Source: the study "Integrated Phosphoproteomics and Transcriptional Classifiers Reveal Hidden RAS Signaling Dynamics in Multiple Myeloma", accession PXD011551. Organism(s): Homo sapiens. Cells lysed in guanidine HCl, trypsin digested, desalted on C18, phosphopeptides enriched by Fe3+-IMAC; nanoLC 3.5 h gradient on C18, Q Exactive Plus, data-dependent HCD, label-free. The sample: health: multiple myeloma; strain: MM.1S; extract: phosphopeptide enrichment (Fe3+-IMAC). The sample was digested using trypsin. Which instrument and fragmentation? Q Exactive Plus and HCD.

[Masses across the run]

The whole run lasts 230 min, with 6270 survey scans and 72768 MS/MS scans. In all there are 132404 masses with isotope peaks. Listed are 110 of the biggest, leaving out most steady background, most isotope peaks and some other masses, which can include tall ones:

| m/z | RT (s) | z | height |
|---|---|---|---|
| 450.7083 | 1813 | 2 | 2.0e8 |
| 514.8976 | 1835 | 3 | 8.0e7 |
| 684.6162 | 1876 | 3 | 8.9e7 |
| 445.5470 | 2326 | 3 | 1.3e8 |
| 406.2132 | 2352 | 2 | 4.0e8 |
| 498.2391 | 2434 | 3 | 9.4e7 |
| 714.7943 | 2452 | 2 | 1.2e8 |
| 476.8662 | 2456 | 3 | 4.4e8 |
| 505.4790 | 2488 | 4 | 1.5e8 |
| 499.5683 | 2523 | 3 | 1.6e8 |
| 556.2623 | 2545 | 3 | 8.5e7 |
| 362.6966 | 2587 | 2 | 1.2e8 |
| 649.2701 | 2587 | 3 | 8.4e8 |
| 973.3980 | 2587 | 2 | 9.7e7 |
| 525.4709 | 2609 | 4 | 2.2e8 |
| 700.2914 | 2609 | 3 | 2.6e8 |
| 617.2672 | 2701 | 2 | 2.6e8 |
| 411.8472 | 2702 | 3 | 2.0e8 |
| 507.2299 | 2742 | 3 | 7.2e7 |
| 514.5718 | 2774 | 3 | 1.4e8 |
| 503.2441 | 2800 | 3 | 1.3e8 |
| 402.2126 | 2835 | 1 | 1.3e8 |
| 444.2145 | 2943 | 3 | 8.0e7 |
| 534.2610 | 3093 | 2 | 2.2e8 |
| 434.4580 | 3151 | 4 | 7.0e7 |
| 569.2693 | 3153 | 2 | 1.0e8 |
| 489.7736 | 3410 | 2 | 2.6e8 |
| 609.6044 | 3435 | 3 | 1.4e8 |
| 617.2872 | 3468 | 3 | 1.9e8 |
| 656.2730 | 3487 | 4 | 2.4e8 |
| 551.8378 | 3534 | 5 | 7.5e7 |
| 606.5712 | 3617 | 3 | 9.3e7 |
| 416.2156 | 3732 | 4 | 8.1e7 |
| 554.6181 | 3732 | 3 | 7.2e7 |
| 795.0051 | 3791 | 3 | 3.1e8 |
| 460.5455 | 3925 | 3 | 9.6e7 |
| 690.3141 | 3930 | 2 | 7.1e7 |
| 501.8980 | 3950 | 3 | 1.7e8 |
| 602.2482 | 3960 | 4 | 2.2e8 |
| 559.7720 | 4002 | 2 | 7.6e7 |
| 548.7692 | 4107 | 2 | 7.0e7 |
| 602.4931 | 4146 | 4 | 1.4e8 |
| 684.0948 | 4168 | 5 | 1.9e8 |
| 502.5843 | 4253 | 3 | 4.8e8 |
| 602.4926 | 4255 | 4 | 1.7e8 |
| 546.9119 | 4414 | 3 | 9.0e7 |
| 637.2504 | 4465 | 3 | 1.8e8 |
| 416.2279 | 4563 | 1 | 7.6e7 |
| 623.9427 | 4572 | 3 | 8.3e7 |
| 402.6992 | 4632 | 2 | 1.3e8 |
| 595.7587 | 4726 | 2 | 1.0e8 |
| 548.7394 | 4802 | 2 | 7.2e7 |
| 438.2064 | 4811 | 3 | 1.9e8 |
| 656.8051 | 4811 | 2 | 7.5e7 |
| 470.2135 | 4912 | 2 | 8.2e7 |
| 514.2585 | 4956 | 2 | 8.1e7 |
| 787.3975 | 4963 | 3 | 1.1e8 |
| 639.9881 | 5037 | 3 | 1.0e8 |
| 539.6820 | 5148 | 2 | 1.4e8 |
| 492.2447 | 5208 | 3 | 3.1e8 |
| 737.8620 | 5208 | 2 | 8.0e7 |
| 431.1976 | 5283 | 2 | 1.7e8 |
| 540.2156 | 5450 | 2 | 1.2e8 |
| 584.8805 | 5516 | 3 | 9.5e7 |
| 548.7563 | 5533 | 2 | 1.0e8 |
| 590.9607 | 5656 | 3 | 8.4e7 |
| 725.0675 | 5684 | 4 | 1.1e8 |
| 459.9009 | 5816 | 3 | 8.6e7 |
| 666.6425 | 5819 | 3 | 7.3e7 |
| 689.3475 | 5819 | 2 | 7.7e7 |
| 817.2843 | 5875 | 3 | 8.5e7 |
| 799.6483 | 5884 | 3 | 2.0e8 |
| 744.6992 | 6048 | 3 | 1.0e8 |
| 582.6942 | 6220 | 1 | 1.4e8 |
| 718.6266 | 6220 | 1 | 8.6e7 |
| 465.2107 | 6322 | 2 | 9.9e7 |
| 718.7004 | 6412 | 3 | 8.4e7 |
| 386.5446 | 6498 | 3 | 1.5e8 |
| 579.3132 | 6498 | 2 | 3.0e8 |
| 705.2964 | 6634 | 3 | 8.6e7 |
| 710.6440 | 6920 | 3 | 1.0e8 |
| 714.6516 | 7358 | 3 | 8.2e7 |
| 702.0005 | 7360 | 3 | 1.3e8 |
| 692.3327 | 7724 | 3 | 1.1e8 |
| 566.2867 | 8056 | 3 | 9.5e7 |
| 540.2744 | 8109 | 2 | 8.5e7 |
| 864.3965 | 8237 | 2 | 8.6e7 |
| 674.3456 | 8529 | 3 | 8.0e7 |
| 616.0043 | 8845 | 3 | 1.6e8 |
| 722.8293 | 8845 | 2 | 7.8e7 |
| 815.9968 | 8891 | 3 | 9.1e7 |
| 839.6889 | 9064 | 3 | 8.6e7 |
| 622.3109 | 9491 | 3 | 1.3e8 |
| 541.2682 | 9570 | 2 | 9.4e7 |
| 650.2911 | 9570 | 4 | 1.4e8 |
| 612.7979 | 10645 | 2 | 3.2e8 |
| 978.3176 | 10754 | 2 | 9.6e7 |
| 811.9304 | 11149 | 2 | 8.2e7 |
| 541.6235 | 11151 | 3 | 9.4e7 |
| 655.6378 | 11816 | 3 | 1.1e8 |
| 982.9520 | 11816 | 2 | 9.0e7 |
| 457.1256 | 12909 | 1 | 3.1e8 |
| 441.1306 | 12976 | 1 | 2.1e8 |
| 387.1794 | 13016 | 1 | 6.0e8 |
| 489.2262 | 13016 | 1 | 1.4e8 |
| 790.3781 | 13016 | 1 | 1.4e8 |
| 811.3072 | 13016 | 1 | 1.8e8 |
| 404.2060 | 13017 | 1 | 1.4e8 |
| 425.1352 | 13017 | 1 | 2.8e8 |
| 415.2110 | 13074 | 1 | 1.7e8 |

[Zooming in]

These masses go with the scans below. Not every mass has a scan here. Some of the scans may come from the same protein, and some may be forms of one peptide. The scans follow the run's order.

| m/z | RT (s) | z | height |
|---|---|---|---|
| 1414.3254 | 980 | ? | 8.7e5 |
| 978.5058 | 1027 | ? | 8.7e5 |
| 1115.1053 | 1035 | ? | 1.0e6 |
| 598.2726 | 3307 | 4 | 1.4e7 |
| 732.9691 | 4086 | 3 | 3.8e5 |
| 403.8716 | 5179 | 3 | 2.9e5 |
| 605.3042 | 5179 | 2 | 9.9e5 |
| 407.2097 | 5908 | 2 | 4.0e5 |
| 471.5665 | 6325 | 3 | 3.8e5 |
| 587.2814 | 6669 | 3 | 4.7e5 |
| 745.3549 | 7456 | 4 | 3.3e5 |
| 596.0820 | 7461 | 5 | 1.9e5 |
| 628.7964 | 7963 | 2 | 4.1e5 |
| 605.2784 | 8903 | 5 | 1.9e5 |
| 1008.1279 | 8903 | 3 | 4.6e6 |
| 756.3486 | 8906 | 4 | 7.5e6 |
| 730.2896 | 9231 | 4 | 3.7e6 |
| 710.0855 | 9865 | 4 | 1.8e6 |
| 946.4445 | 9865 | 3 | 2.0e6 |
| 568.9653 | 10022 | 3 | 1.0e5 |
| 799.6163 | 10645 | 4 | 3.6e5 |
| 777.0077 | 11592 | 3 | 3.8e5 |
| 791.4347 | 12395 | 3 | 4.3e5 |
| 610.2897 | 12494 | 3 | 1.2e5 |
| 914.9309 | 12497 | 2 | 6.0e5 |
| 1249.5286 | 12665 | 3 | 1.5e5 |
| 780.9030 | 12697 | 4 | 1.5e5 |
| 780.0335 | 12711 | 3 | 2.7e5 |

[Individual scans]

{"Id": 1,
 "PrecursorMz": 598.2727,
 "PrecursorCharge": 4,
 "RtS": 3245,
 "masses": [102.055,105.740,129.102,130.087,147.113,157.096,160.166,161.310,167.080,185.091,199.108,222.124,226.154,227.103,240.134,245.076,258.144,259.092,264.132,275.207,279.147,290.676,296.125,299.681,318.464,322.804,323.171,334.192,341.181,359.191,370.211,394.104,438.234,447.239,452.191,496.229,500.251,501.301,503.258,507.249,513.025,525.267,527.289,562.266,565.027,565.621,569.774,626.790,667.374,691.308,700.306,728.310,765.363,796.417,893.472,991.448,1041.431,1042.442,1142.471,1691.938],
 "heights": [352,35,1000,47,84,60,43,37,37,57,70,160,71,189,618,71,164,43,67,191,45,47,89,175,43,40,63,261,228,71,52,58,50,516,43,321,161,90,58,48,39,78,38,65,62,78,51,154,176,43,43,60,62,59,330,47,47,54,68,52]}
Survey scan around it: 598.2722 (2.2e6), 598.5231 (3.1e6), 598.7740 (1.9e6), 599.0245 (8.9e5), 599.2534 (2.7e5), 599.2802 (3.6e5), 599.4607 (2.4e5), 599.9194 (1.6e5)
Ions assigned: -
Potential peptides: no reliable match

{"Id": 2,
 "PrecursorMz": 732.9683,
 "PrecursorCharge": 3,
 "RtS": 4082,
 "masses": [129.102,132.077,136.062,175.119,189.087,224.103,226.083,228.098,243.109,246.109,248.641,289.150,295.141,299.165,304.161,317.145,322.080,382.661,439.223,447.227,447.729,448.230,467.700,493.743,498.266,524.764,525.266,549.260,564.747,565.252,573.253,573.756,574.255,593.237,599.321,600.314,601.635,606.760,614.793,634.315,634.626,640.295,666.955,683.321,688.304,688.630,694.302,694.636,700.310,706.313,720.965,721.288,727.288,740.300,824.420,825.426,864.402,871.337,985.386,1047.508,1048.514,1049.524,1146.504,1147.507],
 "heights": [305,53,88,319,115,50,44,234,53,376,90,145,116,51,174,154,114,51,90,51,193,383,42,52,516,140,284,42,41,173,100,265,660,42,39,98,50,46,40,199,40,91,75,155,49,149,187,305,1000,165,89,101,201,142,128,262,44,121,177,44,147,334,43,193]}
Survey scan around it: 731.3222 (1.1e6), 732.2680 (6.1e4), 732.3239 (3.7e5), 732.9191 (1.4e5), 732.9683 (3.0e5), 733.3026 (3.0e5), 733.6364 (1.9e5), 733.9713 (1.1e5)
Ions assigned:
* 700.310 = prec-H3PO4+++
* 175.119 = y1
* 727.288 = prec-NH3+++
* 985.386 = y7
* 304.161 = y2
* 740.300 = y5
* 871.337 = y6
* 248.641 = b4-H3PO4++
* 493.743 = b9-H3PO4++
* 299.165 = b5-H3PO4++
* 382.661 = b6-H2O++
* 606.760 = b10++
* 593.237 = y4
* 614.793 = b11-H3PO4++
Potential peptides:
  RRNS(ph)TSSTNQNMFC(cam)EER, probability 80%
  RRNST(ph)SSTNQNMFC(cam)EER, probability 10%
Protein: GATOR1 complex protein DEPDC5 (DEPDC5, O75140)

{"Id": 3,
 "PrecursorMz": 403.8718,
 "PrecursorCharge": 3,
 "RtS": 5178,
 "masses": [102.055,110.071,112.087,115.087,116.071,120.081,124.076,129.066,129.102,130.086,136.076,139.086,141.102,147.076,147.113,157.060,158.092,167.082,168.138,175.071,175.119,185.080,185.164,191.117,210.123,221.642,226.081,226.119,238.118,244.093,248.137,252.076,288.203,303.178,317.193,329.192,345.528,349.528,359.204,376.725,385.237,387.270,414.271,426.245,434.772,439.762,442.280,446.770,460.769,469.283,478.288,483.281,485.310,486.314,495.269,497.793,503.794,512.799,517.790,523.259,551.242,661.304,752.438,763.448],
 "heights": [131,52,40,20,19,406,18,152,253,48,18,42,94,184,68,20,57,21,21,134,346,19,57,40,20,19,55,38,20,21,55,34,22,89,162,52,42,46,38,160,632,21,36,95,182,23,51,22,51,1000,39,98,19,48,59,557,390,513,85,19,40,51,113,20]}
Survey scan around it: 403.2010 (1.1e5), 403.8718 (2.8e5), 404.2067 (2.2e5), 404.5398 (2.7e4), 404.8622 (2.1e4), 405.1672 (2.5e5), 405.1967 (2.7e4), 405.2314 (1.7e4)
Ions assigned:
* 469.283 = y8-H3PO4++
* 385.237 = y6++
* 512.799 = y9-H3PO4++
* 175.119 = y1
* 147.076 = a2
* 434.772 = y7++
* 376.725 = y6-NH3++
* 175.071 = b2
* 102.055 = Imm-E
* 752.438 = y6-NH3
* 158.092 = y1-NH3
* 112.087 = Imm-R-NH3
* 288.203 = y2
* 244.093 = b3-H3PO4
* 387.270 = y3
* 157.060 = b2-H2O
Potential peptides:
  SSS(ph)VPREVLR, probability 98%
Protein: Microtubule organization protein AKNA (AKNA, Q7Z591)

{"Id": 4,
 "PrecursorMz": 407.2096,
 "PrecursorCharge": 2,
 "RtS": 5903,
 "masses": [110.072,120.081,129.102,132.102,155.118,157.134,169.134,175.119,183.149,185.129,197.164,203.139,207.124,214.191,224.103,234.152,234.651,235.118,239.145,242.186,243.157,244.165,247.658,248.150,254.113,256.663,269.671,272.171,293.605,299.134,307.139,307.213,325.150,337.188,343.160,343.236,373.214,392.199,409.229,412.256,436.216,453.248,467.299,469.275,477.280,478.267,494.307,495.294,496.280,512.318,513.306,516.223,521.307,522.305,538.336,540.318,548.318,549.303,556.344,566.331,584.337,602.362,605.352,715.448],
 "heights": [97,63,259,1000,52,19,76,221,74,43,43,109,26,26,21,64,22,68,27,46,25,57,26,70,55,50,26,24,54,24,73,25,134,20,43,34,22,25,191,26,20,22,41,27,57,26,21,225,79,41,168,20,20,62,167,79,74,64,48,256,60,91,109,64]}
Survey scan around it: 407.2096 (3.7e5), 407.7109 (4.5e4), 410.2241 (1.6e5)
Ions assigned:
* 132.102 = y1
* 513.306 = b5-H3PO4
* 203.139 = y2
* 584.337 = b6-H3PO4
* 242.186 = b2
* 185.129 = y2-H2O
* 343.236 = b3
* 214.191 = a2
* 412.256 = b4-H3PO4
* 373.214 = y4-H3PO4
Potential peptides:
  KITS(ph)TAL, probability 75%
  KITST(ph)AL, probability 15%
Protein: Ribosomal protein S6 kinase alpha-3 (RPS6KA3, P51812)

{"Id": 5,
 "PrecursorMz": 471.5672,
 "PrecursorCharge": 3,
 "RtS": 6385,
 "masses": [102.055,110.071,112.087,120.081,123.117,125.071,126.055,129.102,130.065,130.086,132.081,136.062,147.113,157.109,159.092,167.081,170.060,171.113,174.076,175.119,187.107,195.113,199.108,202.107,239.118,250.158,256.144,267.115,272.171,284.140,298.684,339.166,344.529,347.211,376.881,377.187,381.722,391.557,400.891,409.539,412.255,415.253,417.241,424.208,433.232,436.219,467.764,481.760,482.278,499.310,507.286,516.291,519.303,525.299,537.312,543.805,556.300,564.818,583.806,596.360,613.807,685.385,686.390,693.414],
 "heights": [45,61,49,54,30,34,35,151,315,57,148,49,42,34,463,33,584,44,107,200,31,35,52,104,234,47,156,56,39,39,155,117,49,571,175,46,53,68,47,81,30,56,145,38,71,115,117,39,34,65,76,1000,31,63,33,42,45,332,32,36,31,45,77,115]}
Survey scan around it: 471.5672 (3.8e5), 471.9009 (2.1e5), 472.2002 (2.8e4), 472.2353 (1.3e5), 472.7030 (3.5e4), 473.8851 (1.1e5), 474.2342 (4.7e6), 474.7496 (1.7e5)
Ions assigned:
* 516.291 = y10-H3PO4++
* 347.211 = y6++
* 159.092 = Imm-W
* 564.818 = y11-H3PO4++
* 175.119 = y1
* 256.144 = a2
* 298.684 = y5++
* 417.241 = y8-H3PO4++
* 467.764 = y9-H3PO4++
* 693.414 = y6
* 409.539 = y11+++
* 499.310 = y4
* 381.722 = y7-H3PO4++
* 199.108 = int. PT
* 112.087 = Imm-R-NH3
* 250.158 = y4++
* 377.187 = y10+++
* 171.113 = int. PT-CO
* 284.140 = b2
* 596.360 = y5
* 195.113 = int. PP
* 482.278 = y4-NH3
* 157.109 = y1-H2O
* 613.807 = y11++
* 519.303 = int. PPPAR
Potential peptides:
  WPPTAS(ph)PPPARR, probability 99%
Protein: Microtubule organization protein AKNA (AKNA, Q7Z591)

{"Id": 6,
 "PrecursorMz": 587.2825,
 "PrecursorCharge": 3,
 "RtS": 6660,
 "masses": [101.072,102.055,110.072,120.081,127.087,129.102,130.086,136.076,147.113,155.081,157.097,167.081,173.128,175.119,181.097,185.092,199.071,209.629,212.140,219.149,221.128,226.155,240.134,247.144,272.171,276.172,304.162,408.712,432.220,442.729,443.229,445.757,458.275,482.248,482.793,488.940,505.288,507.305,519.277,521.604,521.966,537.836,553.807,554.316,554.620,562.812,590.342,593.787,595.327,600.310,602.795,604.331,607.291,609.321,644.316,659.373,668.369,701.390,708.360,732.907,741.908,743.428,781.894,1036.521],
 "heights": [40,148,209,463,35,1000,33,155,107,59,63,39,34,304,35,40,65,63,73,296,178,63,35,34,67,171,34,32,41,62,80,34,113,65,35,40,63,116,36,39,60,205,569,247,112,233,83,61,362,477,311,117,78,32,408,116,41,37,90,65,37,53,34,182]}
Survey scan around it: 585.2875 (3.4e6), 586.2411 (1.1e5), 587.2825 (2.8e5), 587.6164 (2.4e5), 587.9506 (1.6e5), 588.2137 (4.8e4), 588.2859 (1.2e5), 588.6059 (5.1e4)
Ions assigned:
* 553.807 = y11-H3PO4++
* 600.310 = y6
* 120.081 = Imm-F
* 644.316 = y12-H3PO4++
* 602.795 = y11++
* 175.119 = y1
* 219.149 = a2
* 276.172 = int. FK
* 102.055 = Imm-E
* 458.275 = b4-H3PO4
* 554.620 = prec-H3PO4+++
* 708.360 = y13-H3PO4++
* 593.787 = y11-H2O++
* 155.081 = int. PG
* 432.220 = y4
* 181.097 = y3++
* 127.087 = int. PG-CO
* 240.134 = int. PAA
* 304.162 = y2
* 247.144 = b2
* 781.894 = y14-H3PO4++
Potential peptides:
  VFKT(ph)PGLRT(ph)PAAGER, probability 99%
Protein: Borealin (CDCA8, Q53HL2)

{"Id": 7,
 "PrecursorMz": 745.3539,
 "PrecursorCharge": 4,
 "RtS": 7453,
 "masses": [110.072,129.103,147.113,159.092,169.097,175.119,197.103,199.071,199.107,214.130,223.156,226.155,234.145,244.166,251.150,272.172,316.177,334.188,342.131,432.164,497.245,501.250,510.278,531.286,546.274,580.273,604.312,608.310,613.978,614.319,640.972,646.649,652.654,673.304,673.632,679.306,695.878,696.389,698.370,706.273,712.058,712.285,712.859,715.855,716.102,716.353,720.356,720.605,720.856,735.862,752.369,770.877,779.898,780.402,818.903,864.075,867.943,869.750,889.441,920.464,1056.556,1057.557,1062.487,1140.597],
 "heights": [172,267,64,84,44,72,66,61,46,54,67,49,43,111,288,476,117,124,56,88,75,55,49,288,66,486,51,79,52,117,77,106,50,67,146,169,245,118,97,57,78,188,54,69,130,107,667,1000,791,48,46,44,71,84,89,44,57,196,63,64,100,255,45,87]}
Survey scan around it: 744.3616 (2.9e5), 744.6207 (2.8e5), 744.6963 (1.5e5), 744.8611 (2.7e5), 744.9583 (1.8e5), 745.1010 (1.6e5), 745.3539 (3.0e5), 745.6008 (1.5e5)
Ions assigned:
* 720.605 = prec-H3PO4++++ iso1
* 720.856 = prec-H3PO4++++ iso2
* 720.356 = prec-H3PO4++++
* 272.172 = y2
* 110.072 = Imm-H
* 698.370 = y13-H3PO4++
* 159.092 = Imm-W
* 780.402 = y14-H3PO4++ iso1
* 497.245 = b5
* 175.119 = y1
* 779.898 = y14-H3PO4++
* 197.103 = b2-NH3
* 920.464 = y17-H3PO4++
* 214.130 = b2
* 752.369 = b8
* 1062.487 = y18++
Potential peptides:
  GRPADSPATWGSHYGS(ph)KSTERLPGEPR with an M+2 precursor, probability 45%
  GRPADSPATWGSHYGSKS(ph)TERLPGEPR with an M+2 precursor, probability 30%
  GRPADSPATWGSHYGSKST(ph)ERLPGEPR with an M+2 precursor, probability 10%
Protein: Microtubule organization protein AKNA (AKNA, Q7Z591)

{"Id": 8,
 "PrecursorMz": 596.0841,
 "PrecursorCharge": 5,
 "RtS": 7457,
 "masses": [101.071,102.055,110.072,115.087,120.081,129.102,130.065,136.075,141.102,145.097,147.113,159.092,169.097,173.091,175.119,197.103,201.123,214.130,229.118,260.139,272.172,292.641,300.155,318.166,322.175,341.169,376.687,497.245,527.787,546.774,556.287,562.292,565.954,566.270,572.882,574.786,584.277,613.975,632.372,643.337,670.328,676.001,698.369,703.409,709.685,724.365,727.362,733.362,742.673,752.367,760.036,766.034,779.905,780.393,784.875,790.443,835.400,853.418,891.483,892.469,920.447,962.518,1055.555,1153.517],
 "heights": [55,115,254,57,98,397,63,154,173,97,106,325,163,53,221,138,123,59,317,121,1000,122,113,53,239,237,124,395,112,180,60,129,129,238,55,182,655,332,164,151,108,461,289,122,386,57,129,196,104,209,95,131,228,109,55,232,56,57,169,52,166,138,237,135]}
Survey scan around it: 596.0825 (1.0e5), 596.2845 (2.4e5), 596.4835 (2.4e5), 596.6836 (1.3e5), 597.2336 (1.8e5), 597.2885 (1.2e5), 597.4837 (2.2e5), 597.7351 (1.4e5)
Ions assigned:
* 272.172 = y2
* 584.277 = b6
* 497.245 = b5
* 159.092 = Imm-W
* 698.369 = y13-H3PO4++
* 110.072 = Imm-H
* 566.270 = b6-H2O
* 341.169 = b7++
* 779.905 = y14-H3PO4++
* 175.119 = y1
* 752.367 = b8
* 141.102 = int. PA-CO
* 169.097 = int. PA
* 136.075 = Imm-Y
* 197.103 = b2-NH3
* 562.292 = y10-H3PO4++
* 376.687 = b8++
* 292.641 = b6++
* 102.055 = Imm-E
* 527.787 = y9++
* 145.097 = int. AT-CO
* 214.130 = b2
* 853.418 = b9
* 835.400 = b9-H2O
* 173.091 = int. AT
Potential peptides:
  GRPADSPATWGSHYGSKS(ph)TERLPGEPR, probability 80%
  GRPADSPATWGSHYGS(ph)KSTERLPGEPR, probability 10%
  GRPADSPATWGSHYGSKST(ph)ERLPGEPR, probability 5%
Protein: Microtubule organization protein AKNA (AKNA, Q7Z591)
Probably mixed in: IDATSASVLASR/2 at m/z 595.82, with b2 229.118, b3 300.155, y6 632.372, y7 703.409, y8 790.443, y9 891.483

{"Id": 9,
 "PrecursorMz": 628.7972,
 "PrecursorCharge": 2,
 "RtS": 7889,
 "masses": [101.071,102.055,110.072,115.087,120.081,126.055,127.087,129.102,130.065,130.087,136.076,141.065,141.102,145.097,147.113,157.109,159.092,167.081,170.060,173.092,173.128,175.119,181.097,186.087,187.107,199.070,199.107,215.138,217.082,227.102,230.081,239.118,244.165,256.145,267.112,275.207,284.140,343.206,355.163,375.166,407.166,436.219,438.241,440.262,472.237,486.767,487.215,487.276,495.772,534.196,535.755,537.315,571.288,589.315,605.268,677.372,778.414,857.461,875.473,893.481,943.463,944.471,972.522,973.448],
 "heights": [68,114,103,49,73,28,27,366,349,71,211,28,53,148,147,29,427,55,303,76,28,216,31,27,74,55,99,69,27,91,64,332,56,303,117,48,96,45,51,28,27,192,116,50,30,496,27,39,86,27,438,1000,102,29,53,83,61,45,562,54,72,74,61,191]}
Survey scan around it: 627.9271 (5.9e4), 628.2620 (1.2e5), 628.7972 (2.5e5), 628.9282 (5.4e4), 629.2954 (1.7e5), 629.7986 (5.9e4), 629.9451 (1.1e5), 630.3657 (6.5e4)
Against scan 5, this peptide measures about 156.10 Da lighter. Shared peaks include scan 5's b2 and y1. Moved by the same mass, divided by the ion's charge: that scan's y4 to 343.206 (y3 here), y5 to 440.262 (y4 here), y6 to 537.315 (y5 here), y11++ to 535.755 (y10++ here).
Ions assigned:
* 537.315 = y5
* 875.473 = y9-H3PO4
* 486.767 = y10-H3PO4++
* 535.755 = y10++
* 159.092 = Imm-W
* 256.145 = a2
* 175.119 = y1
* 973.448 = y9
* 145.097 = int. TA-CO
* 438.241 = y9-H3PO4++
* 199.107 = int. PT
* 284.140 = b2
* 677.372 = y7-H3PO4
* 173.092 = int. TA
* 972.522 = y10-H3PO4
* 778.414 = y8-H3PO4
* 440.262 = y4
* 343.206 = y3
* 181.097 = int. PT-H2O
* 157.109 = y1-H2O
* 534.196 = int. PPTAS(ph)
Potential peptides:
  WPPTAS(ph)PPPAR, probability 95%
Protein: Microtubule organization protein AKNA (AKNA, Q7Z591)

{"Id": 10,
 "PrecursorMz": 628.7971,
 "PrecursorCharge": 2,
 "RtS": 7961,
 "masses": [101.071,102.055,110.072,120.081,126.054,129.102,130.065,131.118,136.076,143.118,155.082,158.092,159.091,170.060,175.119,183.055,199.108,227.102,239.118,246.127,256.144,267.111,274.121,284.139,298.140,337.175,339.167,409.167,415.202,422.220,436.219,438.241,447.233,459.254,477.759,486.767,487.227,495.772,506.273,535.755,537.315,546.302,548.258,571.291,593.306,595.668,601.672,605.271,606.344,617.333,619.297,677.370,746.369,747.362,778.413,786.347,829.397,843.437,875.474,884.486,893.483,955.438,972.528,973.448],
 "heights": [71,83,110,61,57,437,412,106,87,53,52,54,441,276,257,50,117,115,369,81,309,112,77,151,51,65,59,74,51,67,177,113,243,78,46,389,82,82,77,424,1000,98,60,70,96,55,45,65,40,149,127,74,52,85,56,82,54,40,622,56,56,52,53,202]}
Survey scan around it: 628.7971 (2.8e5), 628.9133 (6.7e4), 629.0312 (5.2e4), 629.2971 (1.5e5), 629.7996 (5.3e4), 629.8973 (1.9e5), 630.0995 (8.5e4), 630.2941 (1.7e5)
The same precursor as scan 9. Shared peaks include scan 9's b2, y1, y5, y9 and y10++.
Ions assigned:
* 537.315 = y5
* 875.474 = y9-H3PO4
* 159.091 = Imm-W
* 535.755 = y10++
* 486.767 = y10-H3PO4++
* 256.144 = a2
* 175.119 = y1
* 973.448 = y9
* 284.139 = b2
* 199.108 = int. PT
* 438.241 = y9-H3PO4++
* 487.227 = y9++
* 677.370 = y7-H3PO4
* 778.413 = y8-H3PO4
* 158.092 = y1-NH3
* 972.528 = y10-H3PO4
* 955.438 = y9-H2O
Potential peptides:
  WPPTAS(ph)PPPAR, probability 99%
Protein: Microtubule organization protein AKNA (AKNA, Q7Z591)

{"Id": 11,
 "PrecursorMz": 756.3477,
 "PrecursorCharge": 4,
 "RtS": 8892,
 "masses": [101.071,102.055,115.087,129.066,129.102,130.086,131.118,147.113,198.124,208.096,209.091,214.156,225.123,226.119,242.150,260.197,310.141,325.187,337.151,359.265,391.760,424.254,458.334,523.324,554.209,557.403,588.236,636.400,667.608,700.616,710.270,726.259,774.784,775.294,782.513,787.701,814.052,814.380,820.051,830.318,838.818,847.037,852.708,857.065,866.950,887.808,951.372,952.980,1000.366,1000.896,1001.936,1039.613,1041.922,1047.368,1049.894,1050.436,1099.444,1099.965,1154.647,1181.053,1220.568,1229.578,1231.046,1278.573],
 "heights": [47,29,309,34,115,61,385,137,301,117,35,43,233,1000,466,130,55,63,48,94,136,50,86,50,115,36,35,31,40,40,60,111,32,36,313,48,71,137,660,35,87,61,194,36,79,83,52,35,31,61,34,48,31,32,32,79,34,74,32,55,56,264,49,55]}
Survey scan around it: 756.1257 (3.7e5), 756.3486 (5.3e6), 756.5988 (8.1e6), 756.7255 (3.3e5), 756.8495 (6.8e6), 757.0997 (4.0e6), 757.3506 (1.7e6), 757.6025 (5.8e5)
Ions assigned:
* 242.150 = b2
* 782.513 = y7
* 1229.578 = y22-H3PO4++
* 225.123 = b2-NH3
* 852.708 = y22+++
* 147.113 = y1
* 391.760 = y7++
* 260.197 = y2
* 554.209 = int. PPDED
* 129.102 = y1-H2O
* 359.265 = y3
* 458.334 = y4
* 866.950 = y15-H3PO4++
* 325.187 = int. PQV
* 130.086 = y1-NH3
* 1181.053 = y21-H3PO4++
* 310.141 = int. PPD
* 424.254 = int. PQVV
* 523.324 = int. PQVVV
* 1039.613 = y9
* 101.071 = Imm-Q
* 214.156 = a2
* 557.403 = y5
* 952.980 = y17-H3PO4++
* 1154.647 = y10
* 102.055 = Imm-E
Potential peptides:
  IQPQPPDEDGDHS(ph)DKEDEQPQVVVLK, probability 99%
Protein: Uncharacterized protein KIAA1143 (KIAA1143, Q96AT1)

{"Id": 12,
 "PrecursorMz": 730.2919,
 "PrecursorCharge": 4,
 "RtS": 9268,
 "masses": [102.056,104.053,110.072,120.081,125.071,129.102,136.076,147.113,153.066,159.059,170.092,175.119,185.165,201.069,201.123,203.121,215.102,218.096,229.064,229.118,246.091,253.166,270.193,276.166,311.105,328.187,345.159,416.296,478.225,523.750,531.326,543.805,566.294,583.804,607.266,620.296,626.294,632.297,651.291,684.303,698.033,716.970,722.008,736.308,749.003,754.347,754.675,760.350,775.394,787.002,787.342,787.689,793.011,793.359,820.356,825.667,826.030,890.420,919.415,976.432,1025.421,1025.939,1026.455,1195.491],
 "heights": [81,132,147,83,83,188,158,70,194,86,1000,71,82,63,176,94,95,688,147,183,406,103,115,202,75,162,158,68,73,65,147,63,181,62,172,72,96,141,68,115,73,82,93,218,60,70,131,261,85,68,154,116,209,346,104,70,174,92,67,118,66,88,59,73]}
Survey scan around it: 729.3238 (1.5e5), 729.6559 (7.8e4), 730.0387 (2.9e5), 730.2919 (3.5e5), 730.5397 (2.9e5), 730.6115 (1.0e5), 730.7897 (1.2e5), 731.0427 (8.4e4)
Ions assigned: -
Potential peptides: unknown

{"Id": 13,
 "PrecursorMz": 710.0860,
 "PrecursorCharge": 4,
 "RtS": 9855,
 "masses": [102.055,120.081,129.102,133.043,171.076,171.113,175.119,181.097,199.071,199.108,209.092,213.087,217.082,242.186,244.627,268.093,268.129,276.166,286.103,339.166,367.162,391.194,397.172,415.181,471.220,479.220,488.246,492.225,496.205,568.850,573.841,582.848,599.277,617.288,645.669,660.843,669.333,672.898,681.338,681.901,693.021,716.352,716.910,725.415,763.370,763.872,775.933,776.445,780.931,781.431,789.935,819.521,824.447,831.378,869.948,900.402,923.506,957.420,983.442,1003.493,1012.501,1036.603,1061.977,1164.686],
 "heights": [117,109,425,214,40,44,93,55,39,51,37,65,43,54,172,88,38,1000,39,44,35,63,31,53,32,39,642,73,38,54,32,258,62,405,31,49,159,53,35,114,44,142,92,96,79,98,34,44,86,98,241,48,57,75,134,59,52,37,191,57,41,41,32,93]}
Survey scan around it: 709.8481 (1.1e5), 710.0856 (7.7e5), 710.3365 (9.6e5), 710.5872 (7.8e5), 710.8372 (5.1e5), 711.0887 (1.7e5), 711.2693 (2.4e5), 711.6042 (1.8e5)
Ions assigned:
* 276.166 = y2
* 488.246 = y4
* 617.288 = y5
* 582.848 = b11++
* 789.935 = b15++
* 133.043 = Imm-C(cam)
* 244.627 = y4++
* 716.352 = y6
* 869.948 = b16++
* 102.055 = Imm-E
* 681.901 = b13++
* 120.081 = Imm-F
* 781.431 = b15-H2O++ iso1
* 725.415 = b14++
* 1164.686 = b11
* 175.119 = y1
* 780.931 = b15-H2O++
* 831.378 = y7
* 213.087 = int. PD
* 391.194 = y3
* 599.277 = y5-H2O
* 900.402 = y8-H3PO4
* 181.097 = int. PT-H2O
* 242.186 = b2
* 672.898 = b13-H2O++
* 415.181 = int. PTSE
* 199.108 = int. PT
* 819.521 = b8
* 171.113 = int. LG
* 217.082 = int. SE
* 1012.501 = b19-H3PO4++
* 199.071 = int. SE-H2O
* 573.841 = b11-H2O++
* 471.220 = y4-NH3
Potential peptides:
  KLGPGRPLPTFPTSEC(cam)TS(ph)DVEPDTR, probability 90%
  KLGPGRPLPTFPTSEC(cam)T(ph)SDVEPDTR, probability 5%
Protein: ATP-dependent RNA helicase DDX54 (DDX54, Q8TDD1)

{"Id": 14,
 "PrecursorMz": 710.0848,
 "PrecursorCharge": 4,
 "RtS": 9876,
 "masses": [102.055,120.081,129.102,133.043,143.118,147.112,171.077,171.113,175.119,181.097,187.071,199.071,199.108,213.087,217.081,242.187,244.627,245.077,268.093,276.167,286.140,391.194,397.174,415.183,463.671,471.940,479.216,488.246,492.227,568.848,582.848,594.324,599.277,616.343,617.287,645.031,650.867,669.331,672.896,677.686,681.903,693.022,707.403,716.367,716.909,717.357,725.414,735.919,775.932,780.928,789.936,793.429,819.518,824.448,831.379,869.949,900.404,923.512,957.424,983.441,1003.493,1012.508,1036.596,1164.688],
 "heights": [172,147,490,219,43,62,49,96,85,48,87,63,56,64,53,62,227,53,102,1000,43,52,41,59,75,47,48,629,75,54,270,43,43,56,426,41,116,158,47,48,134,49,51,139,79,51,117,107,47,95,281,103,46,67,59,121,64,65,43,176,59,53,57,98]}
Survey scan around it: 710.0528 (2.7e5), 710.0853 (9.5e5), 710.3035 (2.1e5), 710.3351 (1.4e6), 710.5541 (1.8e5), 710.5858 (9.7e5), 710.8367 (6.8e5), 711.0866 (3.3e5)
Same precursor as scan 13 and at about the same time. The peaks in common include that scan's b16++, y1, y2, y3, y4, y4++, y5 and y7.
Ions assigned:
* 276.167 = y2
* 488.246 = y4
* 617.287 = y5
* 789.936 = b15++
* 582.848 = b11++
* 244.627 = y4++
* 133.043 = Imm-C(cam)
* 102.055 = Imm-E
* 120.081 = Imm-F
* 681.903 = b13++
* 869.949 = b16++
* 725.414 = b14++
* 1164.688 = b11
* 171.113 = int. LG
* 780.928 = b15-H2O++
* 175.119 = y1
* 900.404 = y8-H3PO4
* 213.087 = int. PD
* 199.071 = int. SE-H2O
* 242.187 = b2
* 415.183 = int. PTSE
* 831.379 = y7
* 199.108 = int. PT
* 1012.508 = b19-H3PO4++
* 217.081 = int. SE
* 391.194 = y3
* 181.097 = int. PT-H2O
* 672.896 = b13-H2O++
* 819.518 = b8
* 286.140 = int. PTS
* 599.277 = y5-H2O
* 143.118 = int. LG-CO
Potential peptides:
  KLGPGRPLPTFPTSEC(cam)TS(ph)DVEPDTR, probability 90%
  KLGPGRPLPTFPTSEC(cam)T(ph)SDVEPDTR, probability 5%
Protein: ATP-dependent RNA helicase DDX54 (DDX54, Q8TDD1)

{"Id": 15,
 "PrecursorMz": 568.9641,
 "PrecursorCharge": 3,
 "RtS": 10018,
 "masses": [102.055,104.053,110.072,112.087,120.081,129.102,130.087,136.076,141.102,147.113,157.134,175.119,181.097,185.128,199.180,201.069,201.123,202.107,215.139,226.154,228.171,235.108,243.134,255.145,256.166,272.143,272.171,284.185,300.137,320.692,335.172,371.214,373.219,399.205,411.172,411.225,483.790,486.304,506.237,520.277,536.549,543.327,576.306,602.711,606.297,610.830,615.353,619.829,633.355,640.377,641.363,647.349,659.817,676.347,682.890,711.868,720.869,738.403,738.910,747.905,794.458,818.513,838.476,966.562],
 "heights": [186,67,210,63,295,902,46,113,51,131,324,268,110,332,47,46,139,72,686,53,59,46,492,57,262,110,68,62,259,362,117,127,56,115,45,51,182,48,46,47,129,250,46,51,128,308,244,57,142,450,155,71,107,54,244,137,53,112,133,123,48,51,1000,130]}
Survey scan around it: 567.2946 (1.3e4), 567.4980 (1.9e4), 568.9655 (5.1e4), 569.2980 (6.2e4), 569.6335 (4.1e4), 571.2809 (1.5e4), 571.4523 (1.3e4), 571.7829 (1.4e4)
Ions assigned:
* 838.476 = y8
* 215.139 = a2
* 243.134 = b2
* 640.377 = y6
* 320.692 = y6++
* 175.119 = y1
* 543.327 = y5
* 682.890 = y13-H3PO4++
* 102.055 = Imm-E
* 483.790 = y9++
* 633.355 = y12-H3PO4++
* 371.214 = y7++
* 272.171 = y2
* 104.053 = Imm-M
* 112.087 = Imm-R-NH3
* 228.171 = int. VK
* 255.145 = y2-NH3
* 373.219 = y3
* 226.154 = int. KP
* 411.225 = b4-H3PO4
* 486.304 = y4
Potential peptides:
  LEVS(ph)MVKPTPGLTPR, probability 99%
Protein: Borealin (CDCA8, Q53HL2)

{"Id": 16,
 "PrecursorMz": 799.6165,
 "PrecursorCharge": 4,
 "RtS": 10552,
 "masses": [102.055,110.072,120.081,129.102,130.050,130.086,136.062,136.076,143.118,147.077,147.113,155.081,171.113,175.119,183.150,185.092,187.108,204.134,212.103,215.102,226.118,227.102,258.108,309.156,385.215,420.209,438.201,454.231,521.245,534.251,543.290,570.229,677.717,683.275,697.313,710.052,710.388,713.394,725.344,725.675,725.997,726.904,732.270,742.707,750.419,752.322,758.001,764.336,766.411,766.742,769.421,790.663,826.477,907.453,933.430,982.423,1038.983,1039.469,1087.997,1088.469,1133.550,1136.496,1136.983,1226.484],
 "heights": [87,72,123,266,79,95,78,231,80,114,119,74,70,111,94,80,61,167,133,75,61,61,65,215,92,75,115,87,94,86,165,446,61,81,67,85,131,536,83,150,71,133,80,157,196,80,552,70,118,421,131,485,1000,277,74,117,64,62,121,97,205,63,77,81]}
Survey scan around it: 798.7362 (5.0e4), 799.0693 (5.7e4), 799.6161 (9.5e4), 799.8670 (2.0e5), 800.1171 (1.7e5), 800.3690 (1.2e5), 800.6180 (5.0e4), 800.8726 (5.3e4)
Ions assigned:
* 826.477 = b8
* 713.394 = b7
* 790.663 = y20+++
* 907.453 = y8
* 129.102 = y1-H2O
* 136.076 = Imm-Y
* 309.156 = int. PPN
* 1133.550 = y10
* 204.134 = y2
* 543.290 = b5
* 212.103 = int. PN
* 147.113 = y1
* 982.423 = y17-H3PO4++
* 438.201 = int. PNPE
* 130.086 = y1-NH3
* 454.231 = y8++
* 102.055 = Imm-E
* 534.251 = y5
* 143.118 = int. LG-CO
* 420.209 = y4
* 171.113 = int. LG
* 697.313 = y6
* 1136.496 = b20-NH3++
* 227.102 = int. PE
* 187.108 = y2-NH3
Potential peptides:
  LRTGDLGIPPNPEDRS(ph)PS(ph)PEPIYNSEGK, probability 90%
Protein: Isoform 6 of Splicing factor 1 (SF1, Q15637-6) (or a close relative)

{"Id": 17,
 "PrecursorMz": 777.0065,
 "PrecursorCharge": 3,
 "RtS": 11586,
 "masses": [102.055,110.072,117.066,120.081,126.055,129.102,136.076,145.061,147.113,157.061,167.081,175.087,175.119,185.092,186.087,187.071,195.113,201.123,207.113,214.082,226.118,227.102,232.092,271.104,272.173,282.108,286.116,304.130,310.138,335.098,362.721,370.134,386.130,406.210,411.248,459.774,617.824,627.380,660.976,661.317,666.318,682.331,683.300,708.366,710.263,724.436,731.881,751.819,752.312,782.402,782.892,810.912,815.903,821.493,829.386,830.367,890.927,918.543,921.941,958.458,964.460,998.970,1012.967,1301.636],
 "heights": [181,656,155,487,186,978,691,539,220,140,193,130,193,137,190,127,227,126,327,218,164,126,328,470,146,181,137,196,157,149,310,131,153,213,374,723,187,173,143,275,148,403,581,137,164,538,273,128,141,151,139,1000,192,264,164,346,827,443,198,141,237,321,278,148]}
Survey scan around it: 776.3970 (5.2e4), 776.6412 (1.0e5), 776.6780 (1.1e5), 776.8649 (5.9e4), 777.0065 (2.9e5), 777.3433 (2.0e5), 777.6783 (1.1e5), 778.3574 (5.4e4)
Ions assigned:
* 810.912 = y14++
* 890.927 = y15++
* 136.076 = Imm-Y
* 120.081 = Imm-F
* 207.113 = a2
* 998.970 = y17-H3PO4++
* 731.881 = y12++
* 964.460 = y16++
* 304.130 = b3-H3PO4
* 175.119 = y1
* 617.824 = y10++
* 102.055 = Imm-E
* 782.402 = y13++
Potential peptides:
  AYS(ph)FC(cam)GTVEYMAPEVVNRR, probability 90%
Protein: Ribosomal protein S6 kinase alpha-3 (RPS6KA3, P51812) (or a close relative)

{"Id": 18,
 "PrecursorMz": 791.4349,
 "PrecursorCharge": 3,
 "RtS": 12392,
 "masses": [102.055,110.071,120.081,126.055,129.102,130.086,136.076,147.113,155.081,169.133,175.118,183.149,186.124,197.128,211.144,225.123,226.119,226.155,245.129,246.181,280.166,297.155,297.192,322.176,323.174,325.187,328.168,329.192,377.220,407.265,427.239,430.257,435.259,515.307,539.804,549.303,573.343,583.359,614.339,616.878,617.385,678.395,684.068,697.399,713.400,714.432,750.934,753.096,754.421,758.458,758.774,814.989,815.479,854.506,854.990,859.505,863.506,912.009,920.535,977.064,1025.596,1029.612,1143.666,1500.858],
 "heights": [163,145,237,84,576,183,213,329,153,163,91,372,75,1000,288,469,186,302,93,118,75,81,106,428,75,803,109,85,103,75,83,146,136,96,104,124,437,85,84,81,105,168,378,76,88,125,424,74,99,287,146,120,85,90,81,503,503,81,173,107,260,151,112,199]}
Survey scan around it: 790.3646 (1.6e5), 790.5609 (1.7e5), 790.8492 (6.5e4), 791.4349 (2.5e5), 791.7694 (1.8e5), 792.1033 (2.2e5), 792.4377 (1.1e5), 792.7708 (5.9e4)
Ions assigned:
* 197.128 = int. PV
* 325.187 = int. PLN
* 129.102 = y1-H2O
* 859.505 = y8
* 863.506 = y16++
* 225.123 = b2-H3PO4
* 573.343 = y5
* 322.176 = b3-H3PO4
* 750.934 = y14++
* 684.068 = y19+++
* 183.149 = int. LP-CO
* 147.113 = y1
* 226.155 = int. PK
* 211.144 = int. LP
* 758.458 = y7
* 1025.596 = y19++
* 120.081 = Imm-F
* 1500.858 = y14
* 130.086 = y1-NH3
* 920.535 = y17++
* 169.133 = int. PV-CO
* 1029.612 = y10
* 758.774 = prec-H3PO4+++
* 430.257 = y8++
* 435.259 = b4-H3PO4
* 549.303 = b5-H3PO4
* 246.181 = y2
* 328.168 = int. PVM
* 977.064 = y18++
* 377.220 = y3
* 515.307 = y10++
* 245.129 = int. PF
* 854.506 = y16-H2O++
* 583.359 = int. PKPFL
* 427.239 = int. PVMV
* 912.009 = y17-NH3++
* 854.990 = y16-NH3++
* 697.399 = int. PKPFLN
* 186.124 = int. GK
Potential peptides:
  (ac)-S(ph)LPLNPKPFLNGLTGKPVMVK, probability 99%
Protein: Small nuclear ribonucleoprotein F (SNRPF, P62306)

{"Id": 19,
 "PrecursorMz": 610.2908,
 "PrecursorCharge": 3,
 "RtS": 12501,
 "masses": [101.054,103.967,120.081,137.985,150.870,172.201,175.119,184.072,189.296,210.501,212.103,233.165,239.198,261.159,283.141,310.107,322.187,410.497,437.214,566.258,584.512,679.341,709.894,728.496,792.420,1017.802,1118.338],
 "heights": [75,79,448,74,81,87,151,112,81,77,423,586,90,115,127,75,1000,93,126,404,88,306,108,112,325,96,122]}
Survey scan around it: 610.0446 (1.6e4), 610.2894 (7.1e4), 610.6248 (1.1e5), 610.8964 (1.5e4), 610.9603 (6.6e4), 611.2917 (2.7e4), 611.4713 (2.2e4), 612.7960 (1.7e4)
Ions assigned:
* 322.187 = y2
* 233.165 = a2
* 120.081 = Imm-F
* 212.103 = int. PN
* 566.258 = y4
* 792.420 = y6
* 679.341 = y5
* 175.119 = y1
* 283.141 = int. PNA
* 437.214 = y3
* 261.159 = b2
Potential peptides:
  LFPNATS(ph)PELLEDFR, probability 85%
  LFPNAT(ph)SPELLEDFR, probability 15%
Protein: Microtubule organization protein AKNA (AKNA, Q7Z591)

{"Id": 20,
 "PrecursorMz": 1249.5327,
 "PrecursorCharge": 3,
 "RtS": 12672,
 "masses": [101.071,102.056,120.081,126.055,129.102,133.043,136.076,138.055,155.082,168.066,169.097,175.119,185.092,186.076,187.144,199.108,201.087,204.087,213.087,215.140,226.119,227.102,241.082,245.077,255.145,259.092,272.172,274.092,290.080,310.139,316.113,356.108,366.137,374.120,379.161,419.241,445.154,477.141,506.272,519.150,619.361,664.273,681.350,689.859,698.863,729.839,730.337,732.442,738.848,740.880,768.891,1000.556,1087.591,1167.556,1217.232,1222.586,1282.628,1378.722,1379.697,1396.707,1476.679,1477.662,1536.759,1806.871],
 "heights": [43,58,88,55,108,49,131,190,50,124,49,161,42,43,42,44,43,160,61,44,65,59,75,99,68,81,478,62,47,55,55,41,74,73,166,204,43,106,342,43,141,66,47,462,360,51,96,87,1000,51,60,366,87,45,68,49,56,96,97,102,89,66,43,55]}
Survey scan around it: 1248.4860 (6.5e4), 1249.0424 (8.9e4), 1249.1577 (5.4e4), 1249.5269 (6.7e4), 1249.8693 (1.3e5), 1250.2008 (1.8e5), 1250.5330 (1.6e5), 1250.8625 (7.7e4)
Ions assigned:
* 738.848 = y13++
* 272.172 = y2
* 689.859 = y13-H3PO4++
* 1000.556 = y9
* 506.272 = y4
* 419.241 = y3
* 175.119 = y1
* 619.361 = y5
* 136.076 = Imm-Y
* 477.141 = int. PPDS(ph)
* 245.077 = int. ED
* 730.337 = y13-NH3++
* 1378.722 = y13-H3PO4
* 1476.679 = y13
* 120.081 = Imm-F
* 732.442 = y6
* 259.092 = int. EE
* 241.082 = int. EE-H2O
* 374.120 = int. EDE
* 255.145 = y2-NH3
* 213.087 = int. PD
* 768.891 = y15-H3PO4++
* 102.056 = Imm-E
* 310.139 = int. PPD
* 316.113 = b3
* 729.839 = y13-H2O++
* 155.082 = int. PG
* 133.043 = Imm-C(cam)
* 290.080 = int. EC(cam)
* 1167.556 = y10
* 199.108 = int. TP
* 201.087 = b2
* 445.154 = b4
* 519.150 = int. C(cam)END
* 185.092 = int. PD-CO
* 356.108 = int. EDE-H2O
Potential peptides:
  AEDEEC(cam)ENDGVGGNLLC(cam)SYGTPPDS(ph)PGNLLSFPR, probability 85%
Protein: Phosphatidylinositol 5-phosphate 4-kinase type-2 beta (PIP4K2B, P78356)

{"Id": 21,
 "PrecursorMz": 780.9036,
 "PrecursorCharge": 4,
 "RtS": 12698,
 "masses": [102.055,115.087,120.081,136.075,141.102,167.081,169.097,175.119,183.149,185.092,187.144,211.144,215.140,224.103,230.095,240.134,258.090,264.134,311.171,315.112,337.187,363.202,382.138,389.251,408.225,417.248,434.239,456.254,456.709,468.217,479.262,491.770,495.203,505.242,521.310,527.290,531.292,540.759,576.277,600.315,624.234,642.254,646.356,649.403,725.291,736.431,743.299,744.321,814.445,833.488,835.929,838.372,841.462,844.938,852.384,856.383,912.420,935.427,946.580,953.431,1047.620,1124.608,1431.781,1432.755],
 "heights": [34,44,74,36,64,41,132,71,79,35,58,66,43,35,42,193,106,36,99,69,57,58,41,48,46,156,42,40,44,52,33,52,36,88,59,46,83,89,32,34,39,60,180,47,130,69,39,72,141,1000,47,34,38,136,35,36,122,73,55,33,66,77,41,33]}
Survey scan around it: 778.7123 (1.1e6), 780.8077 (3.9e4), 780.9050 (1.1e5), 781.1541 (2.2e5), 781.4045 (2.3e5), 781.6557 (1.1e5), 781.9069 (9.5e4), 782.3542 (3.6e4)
Ions assigned:
* 833.488 = y7
* 240.134 = int. APA
* 646.356 = b7-H3PO4
* 417.248 = y7++
* 814.445 = b9-H3PO4
* 844.938 = y15++
* 169.097 = int. PA
* 912.420 = b9
* 258.090 = int. PC(cam)
* 311.171 = int. APAA
* 531.292 = int. PPPAPA
* 183.149 = int. PL-CO
* 1124.608 = b13-H3PO4
* 120.081 = Imm-F
* 175.119 = y1
* 736.431 = y6
* 315.112 = int. PC(cam)G
* 211.144 = int. PL
* 1047.620 = y9
* 141.102 = int. PA-CO
* 642.254 = int. PC(cam)GPTE
* 521.310 = int. PAAAPL
* 363.202 = int. PPPA
* 187.144 = a2
* 337.187 = int. PAPA
* 946.580 = y8
* 389.251 = y3
* 649.403 = y5
* 835.929 = y15-H2O++
* 408.225 = int. PAPAA
* 215.140 = b2
* 434.239 = int. PPAPA
* 230.095 = int. PC(cam)-CO
* 382.138 = b3
* 167.081 = int. PS-H2O
* 1431.781 = y13
* 185.092 = int. PS
* 102.055 = Imm-E
* 479.262 = int. PAPAAA
Potential peptides:
  TIS(ph)PPPAPAPAAAPLPC(cam)GPTETIPSFLLTR, probability 90%
Protein: Microtubule organization protein AKNA (AKNA, Q7Z591)

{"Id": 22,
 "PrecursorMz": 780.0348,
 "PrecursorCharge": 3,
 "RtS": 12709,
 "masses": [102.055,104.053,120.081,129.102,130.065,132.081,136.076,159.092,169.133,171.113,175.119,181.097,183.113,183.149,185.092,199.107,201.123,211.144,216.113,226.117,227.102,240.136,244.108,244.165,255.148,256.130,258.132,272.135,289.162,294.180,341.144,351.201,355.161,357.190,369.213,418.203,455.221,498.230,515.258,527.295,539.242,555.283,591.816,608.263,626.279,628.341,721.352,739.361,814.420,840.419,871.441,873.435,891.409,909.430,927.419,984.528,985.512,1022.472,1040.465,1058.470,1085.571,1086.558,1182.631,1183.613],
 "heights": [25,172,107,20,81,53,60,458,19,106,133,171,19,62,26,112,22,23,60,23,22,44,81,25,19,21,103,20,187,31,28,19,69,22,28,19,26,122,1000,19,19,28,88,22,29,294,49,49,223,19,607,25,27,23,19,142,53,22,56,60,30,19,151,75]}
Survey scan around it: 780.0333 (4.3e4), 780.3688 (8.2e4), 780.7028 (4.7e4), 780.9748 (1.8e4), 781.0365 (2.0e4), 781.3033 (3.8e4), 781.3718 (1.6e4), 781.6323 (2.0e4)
Ions assigned:
* 515.258 = y4
* 871.441 = y7
* 159.092 = Imm-W
* 628.341 = y5
* 814.420 = y6
* 289.162 = y2
* 104.053 = Imm-M
* 181.097 = int. PT-H2O
* 1182.631 = y10
* 984.528 = y8
* 175.119 = y1
* 498.230 = y4-NH3
* 199.107 = int. PT
* 171.113 = int. LG
* 258.132 = y4++
* 591.816 = y10++
* 244.108 = int. GW
* 355.161 = b4-H3PO4
* 183.149 = int. LP-CO
* 216.113 = int. GW-CO
* 739.361 = b8-H3PO4
* 1085.571 = y9
* 626.279 = b7-H3PO4
* 369.213 = int. PTLG
* 341.144 = int. PEN
* 185.092 = int. PS
* 102.055 = Imm-E
* 211.144 = int. LP
* 357.190 = int. LGW
* 227.102 = int. PE
* 201.123 = int. SL
* 272.135 = y2-NH3
* 418.203 = y3
* 183.113 = int. SL-H2O
* 539.242 = b6-H3PO4
Potential peptides:
  GDLS(ph)PSSLTSMPTLGWLPENR, probability 60%
  GDLSPSSLTS(ph)MPTLGWLPENR, probability 15%
  GDLSPSS(ph)LTSMPTLGWLPENR, probability 10%
  GDLSPS(ph)SLTSMPTLGWLPENR, probability 5%
Protein: Microtubule organization protein AKNA (AKNA, Q7Z591)

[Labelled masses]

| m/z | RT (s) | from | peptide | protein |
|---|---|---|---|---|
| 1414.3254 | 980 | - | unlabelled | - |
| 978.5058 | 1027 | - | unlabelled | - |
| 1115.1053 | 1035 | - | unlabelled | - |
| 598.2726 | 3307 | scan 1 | unlabelled | - |
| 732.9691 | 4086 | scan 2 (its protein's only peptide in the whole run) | RRNS(ph)TSSTNQNMFC(cam)EER (site uncertain) | DEPDC5 (rests on one peptide) |
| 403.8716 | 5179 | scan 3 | SSS(ph)VPREVLR | AKNA |
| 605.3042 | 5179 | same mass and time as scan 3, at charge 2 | SSS(ph)VPREVLR | AKNA |
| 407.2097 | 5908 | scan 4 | KITS(ph)TAL (site uncertain) | RPS6KA3 |
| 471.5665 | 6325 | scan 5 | WPPTAS(ph)PPPARR | AKNA |
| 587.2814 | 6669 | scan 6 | VFKT(ph)PGLRT(ph)PAAGER | CDCA8 |
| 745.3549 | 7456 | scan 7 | GRPADSPATWGSHYGS(ph)KSTERLPGEPR with an M+2 precursor (site uncertain) | AKNA |
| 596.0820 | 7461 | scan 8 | GRPADSPATWGSHYGSKS(ph)TERLPGEPR (site uncertain) | AKNA |
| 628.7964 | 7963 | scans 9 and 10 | WPPTAS(ph)PPPAR | AKNA |
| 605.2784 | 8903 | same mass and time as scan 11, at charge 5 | IQPQPPDEDGDHS(ph)DKEDEQPQVVVLK | KIAA1143 |
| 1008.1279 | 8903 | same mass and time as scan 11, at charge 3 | IQPQPPDEDGDHS(ph)DKEDEQPQVVVLK | KIAA1143 |
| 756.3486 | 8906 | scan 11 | IQPQPPDEDGDHS(ph)DKEDEQPQVVVLK | KIAA1143 |
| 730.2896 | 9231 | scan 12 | unlabelled | - |
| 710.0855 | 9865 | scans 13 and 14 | KLGPGRPLPTFPTSEC(cam)TS(ph)DVEPDTR (site uncertain) | DDX54 |
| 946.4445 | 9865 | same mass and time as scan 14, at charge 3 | KLGPGRPLPTFPTSEC(cam)TS(ph)DVEPDTR (site uncertain) | DDX54 |
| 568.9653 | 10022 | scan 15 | LEVS(ph)MVKPTPGLTPR | CDCA8 |
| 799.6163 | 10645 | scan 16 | LRTGDLGIPPNPEDRS(ph)PS(ph)PEPIYNSEGK | SF1 (or a close relative) |
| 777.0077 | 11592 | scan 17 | AYS(ph)FC(cam)GTVEYMAPEVVNRR | RPS6KA3 (or a close relative) |
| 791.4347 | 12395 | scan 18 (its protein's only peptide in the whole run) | (ac)-S(ph)LPLNPKPFLNGLTGKPVMVK | SNRPF (rests on one peptide) |
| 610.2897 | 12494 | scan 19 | LFPNATS(ph)PELLEDFR (site uncertain) | AKNA |
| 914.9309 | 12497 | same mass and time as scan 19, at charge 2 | LFPNATS(ph)PELLEDFR (site uncertain) | AKNA |
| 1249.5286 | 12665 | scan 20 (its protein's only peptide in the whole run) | AEDEEC(cam)ENDGVGGNLLC(cam)SYGTPPDS(ph)PGNLLSFPR | PIP4K2B (rests on one peptide) |
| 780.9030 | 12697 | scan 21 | TIS(ph)PPPAPAPAAAPLPC(cam)GPTETIPSFLLTR | AKNA |
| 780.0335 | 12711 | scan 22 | GDLS(ph)PSSLTSMPTLGWLPENR (site uncertain) | AKNA |

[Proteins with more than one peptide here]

- Scans 3, 5, 7, 8, 9, 10, 19, 21 and 22: 7 peptides of Microtubule organization protein AKNA (AKNA, Q7Z591). These scans cover residues 46-60, 531-551, 1041-1070, 1118-1144, 1159-1168 and 1372-1383 of its 1439 residues.
- Scans 4 and 17: 2 peptides of Ribosomal protein S6 kinase alpha-3 (RPS6KA3, P51812). These scans cover residues 225-243 and 734-740 of its 740 residues. 1 of the peptides could also come from a close relative.
- Scans 6 and 15: 2 peptides of Borealin (CDCA8, Q53HL2). These scans cover residues 177-191 and 196-210 of its 280 residues.